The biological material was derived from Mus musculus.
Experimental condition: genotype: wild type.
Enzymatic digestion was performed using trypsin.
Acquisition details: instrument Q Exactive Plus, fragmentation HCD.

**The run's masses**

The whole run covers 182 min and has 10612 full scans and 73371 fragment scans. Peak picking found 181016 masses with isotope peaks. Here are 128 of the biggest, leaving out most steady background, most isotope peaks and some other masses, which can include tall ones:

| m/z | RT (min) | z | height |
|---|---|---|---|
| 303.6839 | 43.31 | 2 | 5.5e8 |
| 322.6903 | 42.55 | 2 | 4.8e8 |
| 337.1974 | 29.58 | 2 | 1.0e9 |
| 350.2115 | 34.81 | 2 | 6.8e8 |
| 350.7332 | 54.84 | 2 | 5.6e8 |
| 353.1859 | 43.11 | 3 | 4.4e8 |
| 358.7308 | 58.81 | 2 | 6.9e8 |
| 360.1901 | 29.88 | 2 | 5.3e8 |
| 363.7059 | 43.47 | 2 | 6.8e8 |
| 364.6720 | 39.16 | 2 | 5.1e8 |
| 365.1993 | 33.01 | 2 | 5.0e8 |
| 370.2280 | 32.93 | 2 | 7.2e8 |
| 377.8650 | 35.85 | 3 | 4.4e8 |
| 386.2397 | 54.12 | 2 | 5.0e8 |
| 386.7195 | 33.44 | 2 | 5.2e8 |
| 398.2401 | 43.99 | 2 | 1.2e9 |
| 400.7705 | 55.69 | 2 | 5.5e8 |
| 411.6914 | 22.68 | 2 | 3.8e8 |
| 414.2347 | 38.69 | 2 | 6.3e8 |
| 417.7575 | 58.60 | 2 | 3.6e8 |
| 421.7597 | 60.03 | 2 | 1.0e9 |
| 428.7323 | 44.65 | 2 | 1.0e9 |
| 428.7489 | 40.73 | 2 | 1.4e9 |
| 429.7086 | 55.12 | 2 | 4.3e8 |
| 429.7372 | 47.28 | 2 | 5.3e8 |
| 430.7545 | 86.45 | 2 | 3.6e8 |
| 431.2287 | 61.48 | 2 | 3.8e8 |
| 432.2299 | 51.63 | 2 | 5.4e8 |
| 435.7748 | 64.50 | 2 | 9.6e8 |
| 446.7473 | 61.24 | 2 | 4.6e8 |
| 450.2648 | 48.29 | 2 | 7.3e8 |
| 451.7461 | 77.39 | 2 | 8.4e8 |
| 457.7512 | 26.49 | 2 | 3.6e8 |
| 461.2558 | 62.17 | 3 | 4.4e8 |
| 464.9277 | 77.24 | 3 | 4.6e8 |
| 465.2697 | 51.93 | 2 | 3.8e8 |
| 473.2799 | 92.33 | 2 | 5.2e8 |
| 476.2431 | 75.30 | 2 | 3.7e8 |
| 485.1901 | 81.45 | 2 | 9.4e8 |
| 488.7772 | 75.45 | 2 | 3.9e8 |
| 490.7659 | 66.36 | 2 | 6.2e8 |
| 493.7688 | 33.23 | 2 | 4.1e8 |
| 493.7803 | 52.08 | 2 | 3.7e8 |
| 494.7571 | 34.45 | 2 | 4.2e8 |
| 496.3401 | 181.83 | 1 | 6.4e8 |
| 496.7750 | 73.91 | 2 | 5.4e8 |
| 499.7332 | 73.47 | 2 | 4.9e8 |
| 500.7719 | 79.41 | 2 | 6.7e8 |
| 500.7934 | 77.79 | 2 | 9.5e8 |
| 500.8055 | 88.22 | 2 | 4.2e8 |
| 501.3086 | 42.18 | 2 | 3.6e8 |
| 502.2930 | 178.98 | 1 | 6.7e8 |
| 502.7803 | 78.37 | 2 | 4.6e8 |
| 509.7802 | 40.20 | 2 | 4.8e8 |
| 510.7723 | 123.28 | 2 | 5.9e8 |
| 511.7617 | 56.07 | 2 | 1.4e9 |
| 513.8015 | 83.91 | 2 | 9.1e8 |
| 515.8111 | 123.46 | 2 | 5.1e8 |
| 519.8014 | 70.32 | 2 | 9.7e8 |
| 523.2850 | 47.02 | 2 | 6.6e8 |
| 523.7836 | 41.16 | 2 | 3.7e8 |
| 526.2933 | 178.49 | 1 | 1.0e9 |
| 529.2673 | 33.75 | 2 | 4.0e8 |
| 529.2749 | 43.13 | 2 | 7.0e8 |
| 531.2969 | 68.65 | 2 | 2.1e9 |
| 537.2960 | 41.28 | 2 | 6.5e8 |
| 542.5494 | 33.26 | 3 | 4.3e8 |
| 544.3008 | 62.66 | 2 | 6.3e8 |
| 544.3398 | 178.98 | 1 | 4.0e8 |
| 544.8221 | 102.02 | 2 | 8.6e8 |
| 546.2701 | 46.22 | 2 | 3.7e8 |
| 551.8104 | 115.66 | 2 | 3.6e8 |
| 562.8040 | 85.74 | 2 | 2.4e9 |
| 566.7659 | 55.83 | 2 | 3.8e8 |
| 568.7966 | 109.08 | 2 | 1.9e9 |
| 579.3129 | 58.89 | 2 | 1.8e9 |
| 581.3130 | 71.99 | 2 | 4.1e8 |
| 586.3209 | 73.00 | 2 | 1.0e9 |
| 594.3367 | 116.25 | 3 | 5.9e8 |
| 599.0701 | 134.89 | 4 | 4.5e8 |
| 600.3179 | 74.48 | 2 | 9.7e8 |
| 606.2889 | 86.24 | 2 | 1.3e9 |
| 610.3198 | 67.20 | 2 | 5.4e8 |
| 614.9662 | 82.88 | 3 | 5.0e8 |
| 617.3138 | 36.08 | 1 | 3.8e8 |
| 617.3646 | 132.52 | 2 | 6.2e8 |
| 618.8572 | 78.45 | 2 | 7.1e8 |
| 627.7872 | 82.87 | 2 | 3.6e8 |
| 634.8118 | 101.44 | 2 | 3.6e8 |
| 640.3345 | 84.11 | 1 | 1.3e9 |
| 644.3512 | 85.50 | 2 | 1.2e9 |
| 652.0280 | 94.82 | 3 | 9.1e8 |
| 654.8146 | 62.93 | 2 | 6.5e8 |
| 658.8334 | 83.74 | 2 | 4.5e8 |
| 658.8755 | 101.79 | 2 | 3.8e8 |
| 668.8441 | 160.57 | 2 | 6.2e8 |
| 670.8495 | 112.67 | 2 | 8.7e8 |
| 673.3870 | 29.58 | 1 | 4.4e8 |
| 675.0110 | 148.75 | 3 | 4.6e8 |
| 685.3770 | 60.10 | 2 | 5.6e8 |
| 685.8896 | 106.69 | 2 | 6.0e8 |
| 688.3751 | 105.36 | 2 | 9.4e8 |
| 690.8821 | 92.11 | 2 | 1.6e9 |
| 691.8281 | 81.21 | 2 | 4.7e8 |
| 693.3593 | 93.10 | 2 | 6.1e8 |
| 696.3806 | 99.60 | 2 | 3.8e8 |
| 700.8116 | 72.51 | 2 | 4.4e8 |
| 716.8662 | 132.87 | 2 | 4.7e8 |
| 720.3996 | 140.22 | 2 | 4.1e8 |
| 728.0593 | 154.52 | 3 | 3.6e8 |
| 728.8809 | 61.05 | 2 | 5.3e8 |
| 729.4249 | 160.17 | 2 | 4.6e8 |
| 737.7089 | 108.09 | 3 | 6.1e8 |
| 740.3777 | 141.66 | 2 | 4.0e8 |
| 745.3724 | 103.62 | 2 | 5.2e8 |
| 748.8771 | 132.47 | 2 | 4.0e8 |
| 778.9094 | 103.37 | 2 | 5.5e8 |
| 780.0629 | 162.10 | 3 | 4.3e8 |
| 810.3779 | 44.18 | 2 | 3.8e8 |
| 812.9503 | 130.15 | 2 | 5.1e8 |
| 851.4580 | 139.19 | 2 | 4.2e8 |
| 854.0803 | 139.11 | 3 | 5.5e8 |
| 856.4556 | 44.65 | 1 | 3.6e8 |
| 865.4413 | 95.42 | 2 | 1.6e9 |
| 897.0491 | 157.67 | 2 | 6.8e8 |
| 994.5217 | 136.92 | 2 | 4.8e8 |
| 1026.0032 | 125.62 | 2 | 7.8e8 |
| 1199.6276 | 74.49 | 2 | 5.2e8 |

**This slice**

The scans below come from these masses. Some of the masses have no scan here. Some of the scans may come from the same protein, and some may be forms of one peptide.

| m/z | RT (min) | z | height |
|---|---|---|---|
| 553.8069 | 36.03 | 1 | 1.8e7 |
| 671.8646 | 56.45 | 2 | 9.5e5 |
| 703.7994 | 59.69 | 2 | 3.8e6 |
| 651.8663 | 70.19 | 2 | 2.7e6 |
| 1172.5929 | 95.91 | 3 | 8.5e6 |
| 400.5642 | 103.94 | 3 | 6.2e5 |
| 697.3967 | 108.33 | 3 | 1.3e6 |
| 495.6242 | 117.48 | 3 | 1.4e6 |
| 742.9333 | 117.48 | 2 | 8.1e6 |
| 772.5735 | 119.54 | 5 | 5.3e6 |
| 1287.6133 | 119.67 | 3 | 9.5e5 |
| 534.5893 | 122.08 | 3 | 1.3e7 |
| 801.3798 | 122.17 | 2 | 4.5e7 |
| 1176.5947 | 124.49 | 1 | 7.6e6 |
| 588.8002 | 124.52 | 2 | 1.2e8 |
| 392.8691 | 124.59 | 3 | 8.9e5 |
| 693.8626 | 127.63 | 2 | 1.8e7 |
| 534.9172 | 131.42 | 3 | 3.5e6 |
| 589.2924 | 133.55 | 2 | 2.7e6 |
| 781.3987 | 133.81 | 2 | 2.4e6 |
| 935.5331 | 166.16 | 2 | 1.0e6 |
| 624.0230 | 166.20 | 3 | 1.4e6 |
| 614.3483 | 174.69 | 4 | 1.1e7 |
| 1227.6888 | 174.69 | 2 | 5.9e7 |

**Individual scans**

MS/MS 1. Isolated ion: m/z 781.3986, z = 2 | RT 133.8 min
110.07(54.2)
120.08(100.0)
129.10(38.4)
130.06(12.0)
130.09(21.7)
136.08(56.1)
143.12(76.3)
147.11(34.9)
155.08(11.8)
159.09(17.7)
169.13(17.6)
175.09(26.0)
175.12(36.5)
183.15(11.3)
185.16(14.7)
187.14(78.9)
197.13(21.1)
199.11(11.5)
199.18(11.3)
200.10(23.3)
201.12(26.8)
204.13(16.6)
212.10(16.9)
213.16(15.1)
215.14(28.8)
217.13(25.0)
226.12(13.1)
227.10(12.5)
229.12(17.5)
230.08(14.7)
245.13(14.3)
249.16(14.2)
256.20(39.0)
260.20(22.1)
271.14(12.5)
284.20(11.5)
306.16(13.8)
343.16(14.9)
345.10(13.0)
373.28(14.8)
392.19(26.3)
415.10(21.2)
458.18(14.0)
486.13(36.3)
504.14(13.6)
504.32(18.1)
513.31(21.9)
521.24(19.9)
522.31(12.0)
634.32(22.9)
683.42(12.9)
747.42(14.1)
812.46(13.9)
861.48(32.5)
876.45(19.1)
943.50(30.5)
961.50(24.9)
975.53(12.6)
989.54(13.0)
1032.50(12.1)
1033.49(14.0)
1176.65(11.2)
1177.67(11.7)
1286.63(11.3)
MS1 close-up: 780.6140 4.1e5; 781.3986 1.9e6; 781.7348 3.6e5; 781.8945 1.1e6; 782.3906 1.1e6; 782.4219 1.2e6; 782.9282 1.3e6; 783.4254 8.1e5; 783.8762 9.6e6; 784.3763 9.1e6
Candidates:
- TLNDELEIIEGM[Carbamidomethyl]K | possible, 40%
- other | possible, 60%
Protein: 60 kDa heat shock protein, mitochondrial (Hspd1, P63038), if the peptide is right
Identified fragments: 129.10 y(1)-H2O, 130.09 y(1)-NH3, 147.11 y(1), 187.14 a(2), 197.13 b(2)-H2O, 215.14 b(2), 343.16 int LND, 392.19 y(3), 521.24 y(4), 634.32 y(5), 876.45 y(7), 989.54 y(8)

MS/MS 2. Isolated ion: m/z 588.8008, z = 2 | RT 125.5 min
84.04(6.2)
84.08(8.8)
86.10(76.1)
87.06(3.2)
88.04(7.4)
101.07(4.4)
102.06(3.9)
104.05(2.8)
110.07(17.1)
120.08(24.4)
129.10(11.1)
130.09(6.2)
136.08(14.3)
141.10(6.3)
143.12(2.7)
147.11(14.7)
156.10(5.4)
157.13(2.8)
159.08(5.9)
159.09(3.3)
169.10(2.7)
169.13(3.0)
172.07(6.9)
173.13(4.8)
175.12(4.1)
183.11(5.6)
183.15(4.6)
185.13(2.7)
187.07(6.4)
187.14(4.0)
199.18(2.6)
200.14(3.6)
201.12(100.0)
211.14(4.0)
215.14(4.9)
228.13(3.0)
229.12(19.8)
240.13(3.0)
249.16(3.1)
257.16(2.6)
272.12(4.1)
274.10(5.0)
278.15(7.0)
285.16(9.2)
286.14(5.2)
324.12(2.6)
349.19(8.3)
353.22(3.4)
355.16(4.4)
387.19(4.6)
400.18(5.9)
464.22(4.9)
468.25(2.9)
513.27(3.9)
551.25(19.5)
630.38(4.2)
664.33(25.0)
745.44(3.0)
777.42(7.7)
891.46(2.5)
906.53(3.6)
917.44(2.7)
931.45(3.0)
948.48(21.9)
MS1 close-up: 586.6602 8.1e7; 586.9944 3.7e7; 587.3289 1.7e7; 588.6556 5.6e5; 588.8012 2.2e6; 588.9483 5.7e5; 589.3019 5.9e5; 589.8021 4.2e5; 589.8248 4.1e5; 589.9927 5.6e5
Candidates:
- DIGNIISDAMK | confident, 99%
Protein: 60 kDa heat shock protein, mitochondrial (Hspd1, P63038)
Identified fragments: 84.08 imm. K-NH3, 86.10 imm. L/I, 87.06 imm. N, 88.04 a(1), 104.05 imm. M, 129.10 y(1)-H2O, 130.09 y(1)-NH3, 147.11 y(1), 159.08 int DA-CO, 172.07 int GN, 187.07 int DA, 200.14 int NI-CO, 201.12 a(2), 228.13 int NI, 229.12 b(2), 274.10 int SDA, 278.15 y(2), 285.16 int IGN, 286.14 b(3), 349.19 y(3), 387.19 int ISDA, 400.18 b(4), 464.22 y(4), 513.27 b(5), 551.25 y(5), 664.33 y(6), 777.42 y(7), 891.46 y(8), 931.45 y(9)-NH3, 948.48 y(9)

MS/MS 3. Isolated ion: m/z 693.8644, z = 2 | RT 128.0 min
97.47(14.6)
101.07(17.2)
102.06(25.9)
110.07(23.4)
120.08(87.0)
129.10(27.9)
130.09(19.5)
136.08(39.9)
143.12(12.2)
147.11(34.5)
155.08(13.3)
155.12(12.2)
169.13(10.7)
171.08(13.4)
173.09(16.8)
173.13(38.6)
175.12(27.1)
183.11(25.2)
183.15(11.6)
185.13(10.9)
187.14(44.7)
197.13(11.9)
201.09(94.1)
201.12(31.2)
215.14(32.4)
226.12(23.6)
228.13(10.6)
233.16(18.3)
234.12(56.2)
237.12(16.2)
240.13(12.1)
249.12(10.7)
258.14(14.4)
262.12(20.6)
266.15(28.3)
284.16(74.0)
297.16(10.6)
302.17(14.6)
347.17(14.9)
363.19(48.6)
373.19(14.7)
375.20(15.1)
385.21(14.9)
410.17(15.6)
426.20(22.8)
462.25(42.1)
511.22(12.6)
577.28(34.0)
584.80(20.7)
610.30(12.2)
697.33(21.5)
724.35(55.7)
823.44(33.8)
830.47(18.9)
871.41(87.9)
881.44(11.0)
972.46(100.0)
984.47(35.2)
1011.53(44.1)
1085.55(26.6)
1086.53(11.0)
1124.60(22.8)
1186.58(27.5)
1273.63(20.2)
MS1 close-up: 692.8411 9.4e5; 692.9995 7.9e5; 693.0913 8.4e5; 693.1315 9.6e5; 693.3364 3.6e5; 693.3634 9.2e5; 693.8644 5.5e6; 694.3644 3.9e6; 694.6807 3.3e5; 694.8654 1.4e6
Candidates:
- ISTLTFFN[Deamidated]VSEK | confident, 99%
Protein: Opioid binding protein/cell adhesion molecule-like (Opcml, G5E8G3)
Identified fragments: 102.06 imm. E, 120.08 imm. F, 129.10 y(1)-H2O, 130.09 y(1)-NH3, 147.11 y(1), 173.13 a(2), 183.11 b(2)-H2O, 187.14 int TL-CO, 197.13 int TL-H2O, 201.12 b(2), 215.14 int TL, 249.12 int TF, 258.14 y(2)-H2O, 284.16 b(3)-H2O, 302.17 b(3), 363.19 y(3), 410.17 int FFN[Deamidated], 462.25 y(4), 511.22 int TFFN[Deamidated], 577.28 y(5), 584.80 y(10)-H2O^2+, 724.35 y(6), 871.41 y(7), 972.46 y(8), 1085.55 y(9), 1273.63 y(11)

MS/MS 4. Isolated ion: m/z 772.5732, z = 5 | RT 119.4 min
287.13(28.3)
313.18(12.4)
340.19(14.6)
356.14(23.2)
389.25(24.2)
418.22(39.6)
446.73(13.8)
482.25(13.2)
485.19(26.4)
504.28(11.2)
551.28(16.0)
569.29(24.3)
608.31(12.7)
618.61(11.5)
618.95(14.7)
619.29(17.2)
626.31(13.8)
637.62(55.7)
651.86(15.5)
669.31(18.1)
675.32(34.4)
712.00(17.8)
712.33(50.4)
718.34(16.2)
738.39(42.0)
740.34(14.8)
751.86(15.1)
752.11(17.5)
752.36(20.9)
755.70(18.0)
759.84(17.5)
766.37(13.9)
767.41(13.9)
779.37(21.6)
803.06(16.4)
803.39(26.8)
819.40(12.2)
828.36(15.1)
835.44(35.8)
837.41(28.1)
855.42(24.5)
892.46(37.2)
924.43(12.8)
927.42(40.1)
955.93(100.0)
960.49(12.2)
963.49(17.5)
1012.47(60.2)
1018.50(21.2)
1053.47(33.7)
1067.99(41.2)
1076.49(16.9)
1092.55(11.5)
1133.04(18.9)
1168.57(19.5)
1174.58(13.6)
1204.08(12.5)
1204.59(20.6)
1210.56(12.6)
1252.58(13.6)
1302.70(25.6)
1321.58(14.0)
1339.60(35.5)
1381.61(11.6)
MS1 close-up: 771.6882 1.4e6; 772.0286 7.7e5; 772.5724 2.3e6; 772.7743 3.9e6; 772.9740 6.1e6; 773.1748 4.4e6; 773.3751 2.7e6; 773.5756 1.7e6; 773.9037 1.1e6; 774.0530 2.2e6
Candidates:
- GTGAPELGTAPEEELAALQLGPTHHEC[Carbamidomethyl]EAGPPHDTLR | confident, 99%
Protein: Neuroligin-3 (Nlgn3, Q8BYM5)
Identified fragments: 287.13 b(4), 313.18 int ALQ, 340.19 int PEL, 356.14 int PEE, 389.25 y(3), 418.22 y(7)^2+, 446.73 y(8)^2+, 482.25 y(9)^2+, 485.19 int PEEE, 504.28 y(4), 569.29 int PELGTA, 608.31 b(7)-H2O, 618.61 y(16)^3+, 618.95 y(16)^3+ 13C, 626.31 b(7), 637.62 y(17)^3+, 669.31 int PEEELA, 675.32 y(18)^3+, 738.39 y(6), 755.70 y(20)^3+, 759.84 y(13)^2+, 766.37 b(9)-H2O, 779.37 y(21)^3+, 803.06 y(22)^3+, 803.39 y(22)^3+ 13C, 828.36 y(14)^2+, 835.44 y(7), 837.41 b(10)-H2O, 855.42 b(10), 892.46 y(8), 927.42 y(16)^2+, 955.93 y(17)^2+, 963.49 y(9), 1012.47 y(18)^2+, 1067.99 y(19)-NH3^2+, 1076.49 y(19)^2+, 1092.55 y(10), 1133.04 y(20)^2+, 1168.57 y(21)^2+, 1204.08 y(22)^2+, 1204.59 y(22)^2+ 13C, 1210.56 b(13), 1252.58 y(11), 1321.58 b(14)-H2O, 1339.60 b(14), 1381.61 y(12)

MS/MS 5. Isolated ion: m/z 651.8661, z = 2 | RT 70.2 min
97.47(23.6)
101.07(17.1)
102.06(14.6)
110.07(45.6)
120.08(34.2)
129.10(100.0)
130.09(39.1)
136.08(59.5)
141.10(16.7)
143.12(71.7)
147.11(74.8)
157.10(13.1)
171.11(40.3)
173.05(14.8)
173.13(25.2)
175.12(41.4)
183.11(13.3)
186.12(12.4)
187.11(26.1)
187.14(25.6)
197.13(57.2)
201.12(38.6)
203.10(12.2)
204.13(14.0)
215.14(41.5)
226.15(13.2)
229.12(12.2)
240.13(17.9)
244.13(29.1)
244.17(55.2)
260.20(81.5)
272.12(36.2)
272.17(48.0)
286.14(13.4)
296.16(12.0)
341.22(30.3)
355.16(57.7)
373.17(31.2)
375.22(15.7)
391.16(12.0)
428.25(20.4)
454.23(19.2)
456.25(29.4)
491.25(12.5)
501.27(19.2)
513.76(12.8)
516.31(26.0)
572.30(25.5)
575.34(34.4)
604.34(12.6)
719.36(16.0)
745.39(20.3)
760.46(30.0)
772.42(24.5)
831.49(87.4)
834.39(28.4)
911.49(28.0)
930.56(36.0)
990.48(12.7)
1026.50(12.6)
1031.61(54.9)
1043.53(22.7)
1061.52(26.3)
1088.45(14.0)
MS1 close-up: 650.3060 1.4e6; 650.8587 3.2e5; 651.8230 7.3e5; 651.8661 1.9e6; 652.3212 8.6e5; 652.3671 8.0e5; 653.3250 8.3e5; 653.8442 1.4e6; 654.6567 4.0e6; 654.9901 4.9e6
Candidates:
- DGVTVAK[Carbamidomethyl]SIDLK | probable, 90%
Protein: 60 kDa heat shock protein, mitochondrial (Hspd1, P63038)
Identified fragments: 129.10 y(1)-H2O, 130.09 y(1)-NH3, 147.11 y(1), 173.05 b(2), 244.13 a(3), 260.20 y(2), 272.12 b(3), 355.16 b(4)-H2O, 373.17 b(4), 375.22 y(3), 454.23 b(5)-H2O, 501.27 int K[Carbamidomethyl]SID, 513.76 b(10)-NH3^2+, 516.31 y(9)^2+, 575.34 y(5), 760.46 y(6), 831.49 y(7), 930.56 y(8), 1026.50 b(10)-NH3, 1031.61 y(9), 1043.53 b(10)

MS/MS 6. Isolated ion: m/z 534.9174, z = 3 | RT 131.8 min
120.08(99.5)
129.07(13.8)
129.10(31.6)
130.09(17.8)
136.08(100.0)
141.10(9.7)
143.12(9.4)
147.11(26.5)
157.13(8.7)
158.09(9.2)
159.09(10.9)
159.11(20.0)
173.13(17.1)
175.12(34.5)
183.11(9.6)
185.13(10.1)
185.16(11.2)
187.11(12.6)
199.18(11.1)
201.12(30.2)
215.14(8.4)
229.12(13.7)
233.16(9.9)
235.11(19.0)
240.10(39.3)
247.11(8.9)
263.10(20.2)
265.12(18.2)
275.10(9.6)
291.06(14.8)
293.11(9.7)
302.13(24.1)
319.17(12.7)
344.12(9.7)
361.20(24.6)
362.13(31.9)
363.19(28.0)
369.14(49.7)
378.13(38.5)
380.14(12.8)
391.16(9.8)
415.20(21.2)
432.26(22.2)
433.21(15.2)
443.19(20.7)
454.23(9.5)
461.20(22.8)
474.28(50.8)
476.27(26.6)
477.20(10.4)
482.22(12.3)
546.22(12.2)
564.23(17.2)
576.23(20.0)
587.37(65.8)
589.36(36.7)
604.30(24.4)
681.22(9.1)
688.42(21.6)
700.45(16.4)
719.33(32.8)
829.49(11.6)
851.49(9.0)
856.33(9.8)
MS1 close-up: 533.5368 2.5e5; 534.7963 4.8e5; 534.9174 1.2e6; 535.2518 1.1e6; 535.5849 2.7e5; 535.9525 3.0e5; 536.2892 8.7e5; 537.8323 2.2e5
Candidates:
- C[Carbamidomethyl]EFQ[Deamidated]DAYVLLSEK | possible, 55%
- other | possible, 45%
Protein: 60 kDa heat shock protein, mitochondrial (Hspd1, P63038), if the peptide is right
Identified fragments: 120.08 imm. F, 129.10 y(1)-H2O, 130.09 y(1)-NH3, 136.08 imm. Y, 147.11 y(1), 363.19 y(3), 476.27 y(4), 589.36 y(5), 681.22 b(5), 688.42 y(6), 851.49 y(7)

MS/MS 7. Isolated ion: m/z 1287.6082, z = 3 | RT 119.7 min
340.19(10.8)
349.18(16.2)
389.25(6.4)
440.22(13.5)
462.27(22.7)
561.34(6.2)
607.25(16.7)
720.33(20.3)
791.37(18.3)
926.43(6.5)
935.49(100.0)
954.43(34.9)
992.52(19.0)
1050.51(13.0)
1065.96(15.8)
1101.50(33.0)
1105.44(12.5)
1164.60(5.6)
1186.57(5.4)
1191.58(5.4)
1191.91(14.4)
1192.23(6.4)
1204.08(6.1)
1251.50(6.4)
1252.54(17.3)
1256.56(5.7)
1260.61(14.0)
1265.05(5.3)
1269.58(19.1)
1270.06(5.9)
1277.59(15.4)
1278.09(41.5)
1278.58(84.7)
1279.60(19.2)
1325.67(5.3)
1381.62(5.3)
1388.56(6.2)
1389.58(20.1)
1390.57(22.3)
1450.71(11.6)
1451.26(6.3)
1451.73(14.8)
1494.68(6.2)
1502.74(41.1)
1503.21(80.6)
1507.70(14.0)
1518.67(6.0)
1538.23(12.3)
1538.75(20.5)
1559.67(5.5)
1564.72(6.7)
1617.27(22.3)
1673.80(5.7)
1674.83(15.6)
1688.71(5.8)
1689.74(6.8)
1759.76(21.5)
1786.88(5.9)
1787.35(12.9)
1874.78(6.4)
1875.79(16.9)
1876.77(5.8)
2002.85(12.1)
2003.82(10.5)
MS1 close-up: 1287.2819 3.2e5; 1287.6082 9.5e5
Candidates:
- GTGAPELGTAPEEELAALQLGPTHHEC[Carbamidomethyl]EAGPPHDTLR with an M+2 precursor | probable, 90%
Protein: Neuroligin-3 (Nlgn3, Q8BYM5)
Identified fragments: 389.25 y(3), 1204.08 y(22)^2+, 1260.61 y(23)^2+, 1381.62 y(12), 1502.74 y(27)^2+, 1518.67 y(13), 1538.23 y(28)^2+, 1617.27 y(30)^2+, 1673.80 y(31)^2+, 1786.88 y(33)^2+

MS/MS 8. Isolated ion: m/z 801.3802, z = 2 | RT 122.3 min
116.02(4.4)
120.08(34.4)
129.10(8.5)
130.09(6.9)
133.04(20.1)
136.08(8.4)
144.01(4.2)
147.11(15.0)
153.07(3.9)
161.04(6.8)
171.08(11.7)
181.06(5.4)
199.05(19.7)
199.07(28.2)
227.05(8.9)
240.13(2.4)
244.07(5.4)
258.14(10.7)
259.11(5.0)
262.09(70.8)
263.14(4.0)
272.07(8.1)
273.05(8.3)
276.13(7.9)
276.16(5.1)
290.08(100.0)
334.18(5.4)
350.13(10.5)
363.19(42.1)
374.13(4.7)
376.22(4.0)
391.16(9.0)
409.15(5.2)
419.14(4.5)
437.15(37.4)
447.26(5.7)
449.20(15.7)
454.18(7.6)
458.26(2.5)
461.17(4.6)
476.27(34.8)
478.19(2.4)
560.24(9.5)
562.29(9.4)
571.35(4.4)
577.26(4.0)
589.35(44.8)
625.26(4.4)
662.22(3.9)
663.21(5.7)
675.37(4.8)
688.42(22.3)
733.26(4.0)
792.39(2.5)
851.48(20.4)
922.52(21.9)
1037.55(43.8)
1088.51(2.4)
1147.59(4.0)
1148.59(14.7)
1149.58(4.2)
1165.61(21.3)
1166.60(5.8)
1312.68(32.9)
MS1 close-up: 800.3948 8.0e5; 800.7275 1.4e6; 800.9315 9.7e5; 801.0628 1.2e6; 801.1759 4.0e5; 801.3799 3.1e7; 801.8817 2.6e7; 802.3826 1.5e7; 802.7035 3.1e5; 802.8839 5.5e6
Candidates:
- C[Carbamidomethyl]EFQDAYVLLSEK | confident, 99%
Protein: 60 kDa heat shock protein, mitochondrial (Hspd1, P63038)
Identified fragments: 120.08 imm. F, 129.10 y(1)-H2O, 130.09 y(1)-NH3, 133.04 a(1), 136.08 imm. Y, 147.11 y(1), 258.14 y(2)-H2O, 262.09 a(2), 263.14 int YV, 272.07 b(2)-H2O, 276.16 y(2), 290.08 b(2), 334.18 int AYV, 350.13 int DAY, 363.19 y(3), 376.22 int YVL, 391.16 int FQD, 409.15 a(3), 419.14 b(3)-H2O, 437.15 b(3), 447.26 int AYVL, 449.20 int DAYV, 458.26 y(4)-H2O, 476.27 y(4), 478.19 int QDAY, 571.35 y(5)-H2O, 589.35 y(5), 662.22 b(5)-H2O, 663.21 b(5)-NH3, 688.42 y(6), 733.26 b(6)-H2O, 851.48 y(7), 922.52 y(8), 1037.55 y(9), 1147.59 y(10)-H2O, 1148.59 y(10)-NH3, 1165.61 y(10), 1312.68 y(11)

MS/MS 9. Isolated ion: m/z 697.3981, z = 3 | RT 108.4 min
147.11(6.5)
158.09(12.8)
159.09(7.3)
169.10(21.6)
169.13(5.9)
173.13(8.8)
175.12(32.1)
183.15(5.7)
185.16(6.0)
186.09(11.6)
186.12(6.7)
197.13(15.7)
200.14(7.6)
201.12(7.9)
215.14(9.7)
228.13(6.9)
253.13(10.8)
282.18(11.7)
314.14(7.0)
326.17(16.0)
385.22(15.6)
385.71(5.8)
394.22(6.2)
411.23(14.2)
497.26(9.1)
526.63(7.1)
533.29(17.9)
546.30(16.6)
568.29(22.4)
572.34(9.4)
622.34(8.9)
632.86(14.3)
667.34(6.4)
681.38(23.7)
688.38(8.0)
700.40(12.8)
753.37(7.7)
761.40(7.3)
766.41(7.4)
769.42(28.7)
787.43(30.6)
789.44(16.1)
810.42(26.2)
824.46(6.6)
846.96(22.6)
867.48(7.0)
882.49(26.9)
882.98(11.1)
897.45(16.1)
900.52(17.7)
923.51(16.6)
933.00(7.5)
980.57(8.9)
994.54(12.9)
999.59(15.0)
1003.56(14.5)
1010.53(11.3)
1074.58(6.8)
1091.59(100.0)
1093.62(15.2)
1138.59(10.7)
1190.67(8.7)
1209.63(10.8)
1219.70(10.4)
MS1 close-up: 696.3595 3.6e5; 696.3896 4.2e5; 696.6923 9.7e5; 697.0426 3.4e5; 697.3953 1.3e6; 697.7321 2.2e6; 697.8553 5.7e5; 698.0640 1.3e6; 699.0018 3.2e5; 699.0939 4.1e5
Candidates:
- [Carbamidomethyl]-KISSVQSIVPALEIANAHR | likely, 75%
- K[Carbamidomethyl]ISSVQSIVPALEIANAHR | unlikely, 15%
Too few site-determining ions to place the modification firmly.
Protein: 60 kDa heat shock protein, mitochondrial (Hspd1, P63038)
Identified fragments under the best match: 158.09 y(1)-NH3, 169.10 int PA, 169.13 int VP-CO, 173.13 int IS-CO, 175.12 y(1), 186.09 int AN, 186.12 b(1), 197.13 int VP, 201.12 int IS, 228.13 b(4)-H2O^2+, 282.18 b(2)-NH3, 385.22 b(7)-H2O^2+, 394.22 b(7)^2+, 411.23 int PALE, 497.26 y(4), 546.30 y(10)^2+, 568.29 y(5), 572.34 b(5), 681.38 y(6), 700.40 b(6), 769.42 b(7)-H2O, 787.43 b(7), 810.42 y(7), 900.52 b(8), 923.51 y(8), 994.54 y(9), 999.59 b(9), 1074.58 y(10)-NH3, 1091.59 y(10), 1190.67 y(11)

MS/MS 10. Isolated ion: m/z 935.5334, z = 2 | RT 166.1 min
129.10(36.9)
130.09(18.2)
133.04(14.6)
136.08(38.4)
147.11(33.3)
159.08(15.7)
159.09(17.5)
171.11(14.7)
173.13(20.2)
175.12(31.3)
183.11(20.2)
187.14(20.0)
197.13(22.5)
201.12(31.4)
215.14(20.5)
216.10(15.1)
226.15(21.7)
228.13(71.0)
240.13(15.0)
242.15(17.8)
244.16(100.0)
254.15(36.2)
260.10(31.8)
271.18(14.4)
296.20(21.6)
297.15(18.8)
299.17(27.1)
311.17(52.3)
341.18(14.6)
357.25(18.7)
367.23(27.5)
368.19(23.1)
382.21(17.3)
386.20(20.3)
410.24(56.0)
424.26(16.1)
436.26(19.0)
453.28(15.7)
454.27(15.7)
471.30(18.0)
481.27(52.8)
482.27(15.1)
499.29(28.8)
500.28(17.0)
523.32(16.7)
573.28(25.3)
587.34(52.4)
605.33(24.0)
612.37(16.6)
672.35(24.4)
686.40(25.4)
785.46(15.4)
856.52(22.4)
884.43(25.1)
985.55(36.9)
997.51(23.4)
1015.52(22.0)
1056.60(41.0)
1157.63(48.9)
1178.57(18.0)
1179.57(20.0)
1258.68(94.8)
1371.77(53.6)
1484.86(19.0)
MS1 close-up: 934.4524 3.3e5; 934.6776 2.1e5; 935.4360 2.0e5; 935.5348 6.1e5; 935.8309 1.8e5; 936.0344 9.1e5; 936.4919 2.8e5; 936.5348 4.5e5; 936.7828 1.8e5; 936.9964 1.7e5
Candidates:
- AGVASLLTTAEAVVTEIPK | confident, 99%
Protein: 60 kDa heat shock protein, mitochondrial (Hspd1, P63038)
Identified fragments: 129.10 y(1)-H2O, 130.09 y(1)-NH3, 147.11 y(1), 159.08 int AS, 171.11 int VA, 173.13 int SL-CO, 183.11 int SL-H2O, 187.14 int LT-CO, 197.13 int LT-H2O, 201.12 int SL, 215.14 int LT, 226.15 y(2)-H2O, 228.13 b(3), 244.16 y(2), 271.18 a(4), 299.17 b(4), 357.25 y(3), 368.19 b(5)-H2O, 386.20 b(5), 481.27 b(6)-H2O, 499.29 b(6), 587.34 y(5), 612.37 b(7), 686.40 y(6), 856.52 y(8), 985.55 y(9), 1056.60 y(10), 1157.63 y(11), 1258.68 y(12), 1371.77 y(13), 1484.86 y(14)

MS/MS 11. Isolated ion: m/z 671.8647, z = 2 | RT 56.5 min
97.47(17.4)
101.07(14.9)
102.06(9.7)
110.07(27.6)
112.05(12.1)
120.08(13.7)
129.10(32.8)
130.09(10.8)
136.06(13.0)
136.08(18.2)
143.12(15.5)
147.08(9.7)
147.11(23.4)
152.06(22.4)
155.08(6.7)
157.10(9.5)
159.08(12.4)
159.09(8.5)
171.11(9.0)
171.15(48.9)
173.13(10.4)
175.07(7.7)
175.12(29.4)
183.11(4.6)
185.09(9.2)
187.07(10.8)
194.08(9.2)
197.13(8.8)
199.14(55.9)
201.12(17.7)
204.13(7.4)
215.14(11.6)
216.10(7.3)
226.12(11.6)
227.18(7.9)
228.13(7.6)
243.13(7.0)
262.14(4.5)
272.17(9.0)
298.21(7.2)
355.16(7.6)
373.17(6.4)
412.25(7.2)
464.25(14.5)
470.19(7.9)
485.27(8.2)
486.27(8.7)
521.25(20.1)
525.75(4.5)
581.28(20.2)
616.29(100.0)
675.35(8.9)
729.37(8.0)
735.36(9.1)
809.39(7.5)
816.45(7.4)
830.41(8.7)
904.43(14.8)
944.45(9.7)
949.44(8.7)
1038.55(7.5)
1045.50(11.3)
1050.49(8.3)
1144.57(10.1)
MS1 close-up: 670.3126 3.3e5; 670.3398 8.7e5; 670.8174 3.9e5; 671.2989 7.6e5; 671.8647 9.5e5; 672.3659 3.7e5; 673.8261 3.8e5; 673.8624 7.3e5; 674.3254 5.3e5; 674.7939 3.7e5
Candidates:
- VVVTNTIPQEDK | confident, 99%
Protein: Ribose-phosphate pyrophosphokinase 1 (Prps1, Q9D7G0) (or a close relative)
Identified fragments: 101.07 imm. Q, 102.06 imm. E, 129.10 y(1)-H2O, 130.09 y(1)-NH3, 147.11 y(1), 171.15 a(2), 199.14 b(2), 262.14 y(2), 298.21 b(3), 373.17 y(3)-H2O, 616.29 y(5), 729.37 y(6), 830.41 y(7), 944.45 y(8), 1045.50 y(9), 1144.57 y(10)

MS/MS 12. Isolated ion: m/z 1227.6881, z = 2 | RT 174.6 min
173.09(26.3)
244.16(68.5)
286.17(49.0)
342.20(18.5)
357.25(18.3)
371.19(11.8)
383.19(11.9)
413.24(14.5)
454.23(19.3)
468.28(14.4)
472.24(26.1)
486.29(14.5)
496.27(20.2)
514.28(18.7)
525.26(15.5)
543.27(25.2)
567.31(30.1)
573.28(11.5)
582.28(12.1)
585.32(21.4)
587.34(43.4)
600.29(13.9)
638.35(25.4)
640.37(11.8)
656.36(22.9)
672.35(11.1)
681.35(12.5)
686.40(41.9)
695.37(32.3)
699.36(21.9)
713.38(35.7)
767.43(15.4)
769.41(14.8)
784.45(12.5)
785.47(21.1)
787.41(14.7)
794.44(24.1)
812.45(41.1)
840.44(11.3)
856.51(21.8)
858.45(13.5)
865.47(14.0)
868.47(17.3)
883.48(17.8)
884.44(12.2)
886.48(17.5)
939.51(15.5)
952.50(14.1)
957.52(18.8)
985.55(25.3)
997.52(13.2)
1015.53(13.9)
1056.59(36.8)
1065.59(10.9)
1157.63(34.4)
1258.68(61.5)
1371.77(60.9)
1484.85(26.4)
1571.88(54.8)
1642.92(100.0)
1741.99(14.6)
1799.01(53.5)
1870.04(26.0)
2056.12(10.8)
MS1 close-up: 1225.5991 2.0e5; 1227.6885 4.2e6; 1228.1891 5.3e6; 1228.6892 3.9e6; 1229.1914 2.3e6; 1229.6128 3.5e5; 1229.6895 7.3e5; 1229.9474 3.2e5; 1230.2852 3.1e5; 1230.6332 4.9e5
Relative to scan 10, this peptide measures about 584.31 Da heavier. Shared peaks include scan 10's y(6), y(8), y(9), y(10), y(11), y(12), y(13) and y(14). Shifted by that mass: that scan's b(3) to 812.45 (b(9) here), b(4) to 883.48 (b(10) here).
Candidates:
- TALLDAAGVASLLTTAEAVVTEIPK | confident, 99%
Protein: 60 kDa heat shock protein, mitochondrial (Hspd1, P63038)
Identified fragments: 173.09 b(2), 244.16 y(2), 286.17 b(3), 342.20 int LLD, 357.25 y(3), 371.19 int LDAA, 413.24 int ALLD, 468.28 y(4)-H2O, 486.29 y(4), 496.27 b(5)-H2O, 514.28 b(5), 567.31 b(6)-H2O, 585.32 b(6), 587.34 y(5), 638.35 b(7)-H2O, 656.36 b(7), 686.40 y(6), 695.37 b(8)-H2O, 713.38 b(8), 785.47 y(7), 794.44 b(9)-H2O, 812.45 b(9), 856.51 y(8), 865.47 b(10)-H2O, 883.48 b(10), 952.50 b(11)-H2O, 985.55 y(9), 1056.59 y(10), 1065.59 b(12)-H2O, 1157.63 y(11), 1258.68 y(12), 1371.77 y(13), 1484.85 y(14), 1571.88 y(15), 1642.92 y(16), 1741.99 y(17), 1799.01 y(18), 1870.04 y(19), 2056.12 y(21)

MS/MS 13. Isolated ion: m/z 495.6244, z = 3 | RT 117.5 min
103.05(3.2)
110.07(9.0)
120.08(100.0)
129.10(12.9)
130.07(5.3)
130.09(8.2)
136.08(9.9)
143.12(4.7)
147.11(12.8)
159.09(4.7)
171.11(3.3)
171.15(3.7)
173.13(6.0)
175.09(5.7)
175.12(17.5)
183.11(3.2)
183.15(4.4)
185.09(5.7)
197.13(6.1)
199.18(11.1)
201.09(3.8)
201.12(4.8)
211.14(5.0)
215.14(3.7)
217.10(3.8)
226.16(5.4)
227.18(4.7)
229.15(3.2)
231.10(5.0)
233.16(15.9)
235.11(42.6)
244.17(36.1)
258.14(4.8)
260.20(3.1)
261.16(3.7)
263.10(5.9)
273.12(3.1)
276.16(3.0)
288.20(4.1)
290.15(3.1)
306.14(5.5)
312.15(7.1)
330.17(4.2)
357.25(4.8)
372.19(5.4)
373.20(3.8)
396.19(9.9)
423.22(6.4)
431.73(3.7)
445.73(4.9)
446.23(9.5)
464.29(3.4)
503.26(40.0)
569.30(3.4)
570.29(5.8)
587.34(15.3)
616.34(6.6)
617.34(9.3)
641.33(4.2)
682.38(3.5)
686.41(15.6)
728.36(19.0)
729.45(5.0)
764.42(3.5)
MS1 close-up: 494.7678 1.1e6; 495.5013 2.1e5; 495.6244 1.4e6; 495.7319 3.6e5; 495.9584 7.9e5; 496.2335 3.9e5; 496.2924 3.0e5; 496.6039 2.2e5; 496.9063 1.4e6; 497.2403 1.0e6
Compared with scan 10, the neutral mass is about 385.20 Da lighter. Shared peaks include that scan's y(1), y(2), y(3), y(5) and y(6). Shifted by that mass: that scan's b(7) to 227.18 (b(2) here).
Candidates:
- LLTTAEAVVTEIPK | probable, 90%
Protein: 60 kDa heat shock protein, mitochondrial (Hspd1, P63038)
Identified fragments: 129.10 y(1)-H2O, 130.09 y(1)-NH3, 147.11 y(1), 199.18 a(2), 226.16 y(2)-H2O, 227.18 b(2), 244.17 y(2), 357.25 y(3), 587.34 y(5), 682.38 b(7)-H2O, 686.41 y(6)

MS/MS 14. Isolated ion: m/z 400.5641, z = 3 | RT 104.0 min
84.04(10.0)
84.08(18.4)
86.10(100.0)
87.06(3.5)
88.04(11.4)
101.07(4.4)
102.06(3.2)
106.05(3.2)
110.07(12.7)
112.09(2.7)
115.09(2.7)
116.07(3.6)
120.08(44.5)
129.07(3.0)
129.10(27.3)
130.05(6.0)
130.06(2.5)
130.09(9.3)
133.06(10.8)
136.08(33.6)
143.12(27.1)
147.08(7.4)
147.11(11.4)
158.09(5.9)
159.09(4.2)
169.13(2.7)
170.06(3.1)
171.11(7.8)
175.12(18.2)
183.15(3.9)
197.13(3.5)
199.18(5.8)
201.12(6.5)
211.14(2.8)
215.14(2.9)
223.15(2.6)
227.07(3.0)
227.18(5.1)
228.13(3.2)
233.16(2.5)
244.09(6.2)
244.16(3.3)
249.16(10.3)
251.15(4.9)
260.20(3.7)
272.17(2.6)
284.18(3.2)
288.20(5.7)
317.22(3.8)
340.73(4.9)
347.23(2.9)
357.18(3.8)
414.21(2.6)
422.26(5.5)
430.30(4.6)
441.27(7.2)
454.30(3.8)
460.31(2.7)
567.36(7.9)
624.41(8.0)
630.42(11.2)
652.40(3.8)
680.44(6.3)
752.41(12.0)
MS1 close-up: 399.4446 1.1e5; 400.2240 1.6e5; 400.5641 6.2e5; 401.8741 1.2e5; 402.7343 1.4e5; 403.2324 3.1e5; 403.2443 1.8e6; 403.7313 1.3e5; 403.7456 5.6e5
Candidates:
- DQLYLHIGLK | confident, 99%
Protein: Neuroligin-3 (Nlgn3, Q8BYM5) (or a close relative)
Identified fragments: 84.04 imm. Q-NH3, 84.08 imm. K-NH3, 86.10 imm. L/I, 88.04 a(1), 101.07 imm. Q, 110.07 imm. H, 129.10 y(1)-H2O, 130.09 y(1)-NH3, 136.08 imm. Y, 143.12 int IG-CO, 147.11 y(1), 171.11 int IG, 223.15 int LH-CO, 227.07 b(2)-NH3, 244.09 b(2), 251.15 int LH, 260.20 y(2), 284.18 y(5)^2+, 317.22 y(3), 340.73 y(6)^2+, 357.18 b(3), 414.21 int YLH, 422.26 y(7)^2+, 430.30 y(4), 567.36 y(5), 680.44 y(6)

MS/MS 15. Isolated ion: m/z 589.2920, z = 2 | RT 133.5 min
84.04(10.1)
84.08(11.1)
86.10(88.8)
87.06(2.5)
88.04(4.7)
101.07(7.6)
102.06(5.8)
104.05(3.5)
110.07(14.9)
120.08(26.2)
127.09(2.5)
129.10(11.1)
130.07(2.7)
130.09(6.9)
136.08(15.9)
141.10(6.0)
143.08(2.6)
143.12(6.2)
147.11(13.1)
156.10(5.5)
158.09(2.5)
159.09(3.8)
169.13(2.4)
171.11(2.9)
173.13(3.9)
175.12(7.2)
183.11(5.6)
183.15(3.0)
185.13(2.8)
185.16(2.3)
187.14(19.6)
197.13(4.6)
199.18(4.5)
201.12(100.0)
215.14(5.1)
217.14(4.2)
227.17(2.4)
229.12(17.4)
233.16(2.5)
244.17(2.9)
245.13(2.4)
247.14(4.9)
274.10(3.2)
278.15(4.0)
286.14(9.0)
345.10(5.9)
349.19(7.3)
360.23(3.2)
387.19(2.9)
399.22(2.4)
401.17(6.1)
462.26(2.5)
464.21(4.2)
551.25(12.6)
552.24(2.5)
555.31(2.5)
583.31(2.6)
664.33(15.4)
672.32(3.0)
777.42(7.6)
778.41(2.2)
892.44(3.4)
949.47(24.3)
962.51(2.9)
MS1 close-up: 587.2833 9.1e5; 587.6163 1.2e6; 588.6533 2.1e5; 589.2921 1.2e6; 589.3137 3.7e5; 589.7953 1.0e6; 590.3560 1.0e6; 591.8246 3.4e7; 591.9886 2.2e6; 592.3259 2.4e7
Against scan 2, the neutral mass is about 0.98 Da heavier. Shared peaks include scan 2's b(3), y(1), y(2), y(3), y(4), y(5), y(6) and y(7). Shifted by that mass: scan 2's b(4) to 401.17, y(8) to 892.44, y(9) to 949.47.
Candidates:
- DIGN[Deamidated]IISDAMK | confident, 99%
Protein: 60 kDa heat shock protein, mitochondrial (Hspd1, P63038)
Identified fragments: 84.08 imm. K-NH3, 86.10 imm. L/I, 88.04 a(1), 104.05 imm. M, 129.10 y(1)-H2O, 130.09 y(1)-NH3, 143.12 int IG-CO, 147.11 y(1), 171.11 int IG, 199.18 int II-CO, 201.12 a(2), 227.17 int II, 229.12 b(2), 274.10 int SDA, 278.15 y(2), 286.14 b(3), 349.19 y(3), 387.19 int ISDA, 399.22 int IGN[Deamidated]I, 401.17 b(4), 464.21 y(4), 551.25 y(5), 664.33 y(6), 777.42 y(7), 892.44 y(8), 949.47 y(9)

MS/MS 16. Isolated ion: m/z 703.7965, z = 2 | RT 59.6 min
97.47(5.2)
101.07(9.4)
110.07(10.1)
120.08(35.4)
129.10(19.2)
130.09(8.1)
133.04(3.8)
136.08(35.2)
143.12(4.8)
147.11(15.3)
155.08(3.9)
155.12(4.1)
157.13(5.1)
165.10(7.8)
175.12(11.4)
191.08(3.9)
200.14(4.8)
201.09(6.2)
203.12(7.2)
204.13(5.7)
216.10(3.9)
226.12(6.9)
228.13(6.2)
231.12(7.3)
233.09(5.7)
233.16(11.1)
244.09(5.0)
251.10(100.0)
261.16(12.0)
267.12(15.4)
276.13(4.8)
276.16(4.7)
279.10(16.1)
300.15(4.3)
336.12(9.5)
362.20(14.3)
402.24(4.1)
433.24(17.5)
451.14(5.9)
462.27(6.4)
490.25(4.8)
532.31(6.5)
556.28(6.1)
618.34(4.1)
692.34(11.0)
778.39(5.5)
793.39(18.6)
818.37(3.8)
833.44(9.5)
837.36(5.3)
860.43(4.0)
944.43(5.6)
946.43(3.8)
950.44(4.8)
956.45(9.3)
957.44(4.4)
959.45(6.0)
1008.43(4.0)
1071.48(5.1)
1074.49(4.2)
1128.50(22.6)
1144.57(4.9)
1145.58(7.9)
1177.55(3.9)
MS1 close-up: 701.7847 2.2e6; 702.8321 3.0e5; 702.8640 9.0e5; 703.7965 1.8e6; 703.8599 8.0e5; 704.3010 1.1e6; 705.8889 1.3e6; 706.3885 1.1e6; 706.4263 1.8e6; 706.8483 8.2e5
Candidates:
- DYGN[Deamidated]YTC[Carbamidomethyl]VATNK | confident, 99%
Protein: Opioid binding protein/cell adhesion molecule-like (Opcml, G5E8G3)
Identified fragments: 129.10 y(1)-H2O, 130.09 y(1)-NH3, 133.04 imm. C(cam), 136.08 imm. Y, 147.11 y(1), 216.10 int TN, 251.10 a(2), 261.16 y(2), 279.10 b(2), 336.12 b(3), 362.20 y(3), 433.24 y(4), 451.14 b(4), 532.31 y(5), 692.34 y(6), 793.39 y(7), 956.45 y(8), 1071.48 y(9), 1128.50 y(10)

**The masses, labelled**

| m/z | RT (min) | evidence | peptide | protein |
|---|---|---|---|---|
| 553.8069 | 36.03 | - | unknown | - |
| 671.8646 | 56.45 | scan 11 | VVVTNTIPQEDK | Prps1 (or a close relative) |
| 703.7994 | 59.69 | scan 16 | DYGN[Deamidated]YTC[Carbamidomethyl]VATNK | Opcml |
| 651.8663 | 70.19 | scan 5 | DGVTVAK[Carbamidomethyl]SIDLK | Hspd1 |
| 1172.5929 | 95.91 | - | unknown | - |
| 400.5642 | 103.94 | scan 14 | DQLYLHIGLK | Nlgn3 (or a close relative) |
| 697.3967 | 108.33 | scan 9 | [Carbamidomethyl]-KISSVQSIVPALEIANAHR (site uncertain) | Hspd1 |
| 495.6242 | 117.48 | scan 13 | LLTTAEAVVTEIPK | Hspd1 |
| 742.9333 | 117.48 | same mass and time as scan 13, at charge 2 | LLTTAEAVVTEIPK | Hspd1 |
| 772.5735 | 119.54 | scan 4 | GTGAPELGTAPEEELAALQLGPTHHEC[Carbamidomethyl]EAGPPHDTLR | Nlgn3 |
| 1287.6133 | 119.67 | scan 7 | GTGAPELGTAPEEELAALQLGPTHHEC[Carbamidomethyl]EAGPPHDTLR with an M+2 precursor | Nlgn3 |
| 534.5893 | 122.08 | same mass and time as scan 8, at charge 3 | C[Carbamidomethyl]EFQDAYVLLSEK | Hspd1 |
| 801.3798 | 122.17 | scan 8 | C[Carbamidomethyl]EFQDAYVLLSEK | Hspd1 |
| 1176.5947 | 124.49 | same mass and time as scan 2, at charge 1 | DIGNIISDAMK | Hspd1 |
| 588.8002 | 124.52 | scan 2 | DIGNIISDAMK | Hspd1 |
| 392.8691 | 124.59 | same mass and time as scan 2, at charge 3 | DIGNIISDAMK | Hspd1 |
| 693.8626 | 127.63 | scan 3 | ISTLTFFN[Deamidated]VSEK | Opcml |
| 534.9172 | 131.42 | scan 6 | C[Carbamidomethyl]EFQ[Deamidated]DAYVLLSEK (uncertain) | Hspd1, if the peptide is right |
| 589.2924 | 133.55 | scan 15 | DIGN[Deamidated]IISDAMK | Hspd1 |
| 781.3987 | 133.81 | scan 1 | TLNDELEIIEGM[Carbamidomethyl]K (only a guess) | Hspd1, if the peptide is right |
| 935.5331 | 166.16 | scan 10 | AGVASLLTTAEAVVTEIPK | Hspd1 |
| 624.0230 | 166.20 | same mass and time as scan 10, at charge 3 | AGVASLLTTAEAVVTEIPK | Hspd1 |
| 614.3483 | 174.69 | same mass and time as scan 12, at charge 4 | TALLDAAGVASLLTTAEAVVTEIPK | Hspd1 |
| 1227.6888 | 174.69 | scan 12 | TALLDAAGVASLLTTAEAVVTEIPK | Hspd1 |

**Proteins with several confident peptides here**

- Scans 2, 5, 8, 9, 10, 12, 13 and 15: 7 peptides of 60 kDa heat shock protein, mitochondrial (Hspd1, P63038). These scans cover residues 76-87, 181-191, 237-268 and 527-551 of its 573 residues. Scans 1 and 6 may belong here too.
- Scans 3 and 16: 2 peptides of Opioid binding protein/cell adhesion molecule-like (Opcml, G5E8G3). These scans cover residues 278-301 of its 345 residues.
- Scans 4, 7 and 14: 2 peptides of Neuroligin-3 (Nlgn3, Q8BYM5). These scans cover residues 577-586 and 726-762 of its 825 residues. 1 of the peptides could also come from a close relative.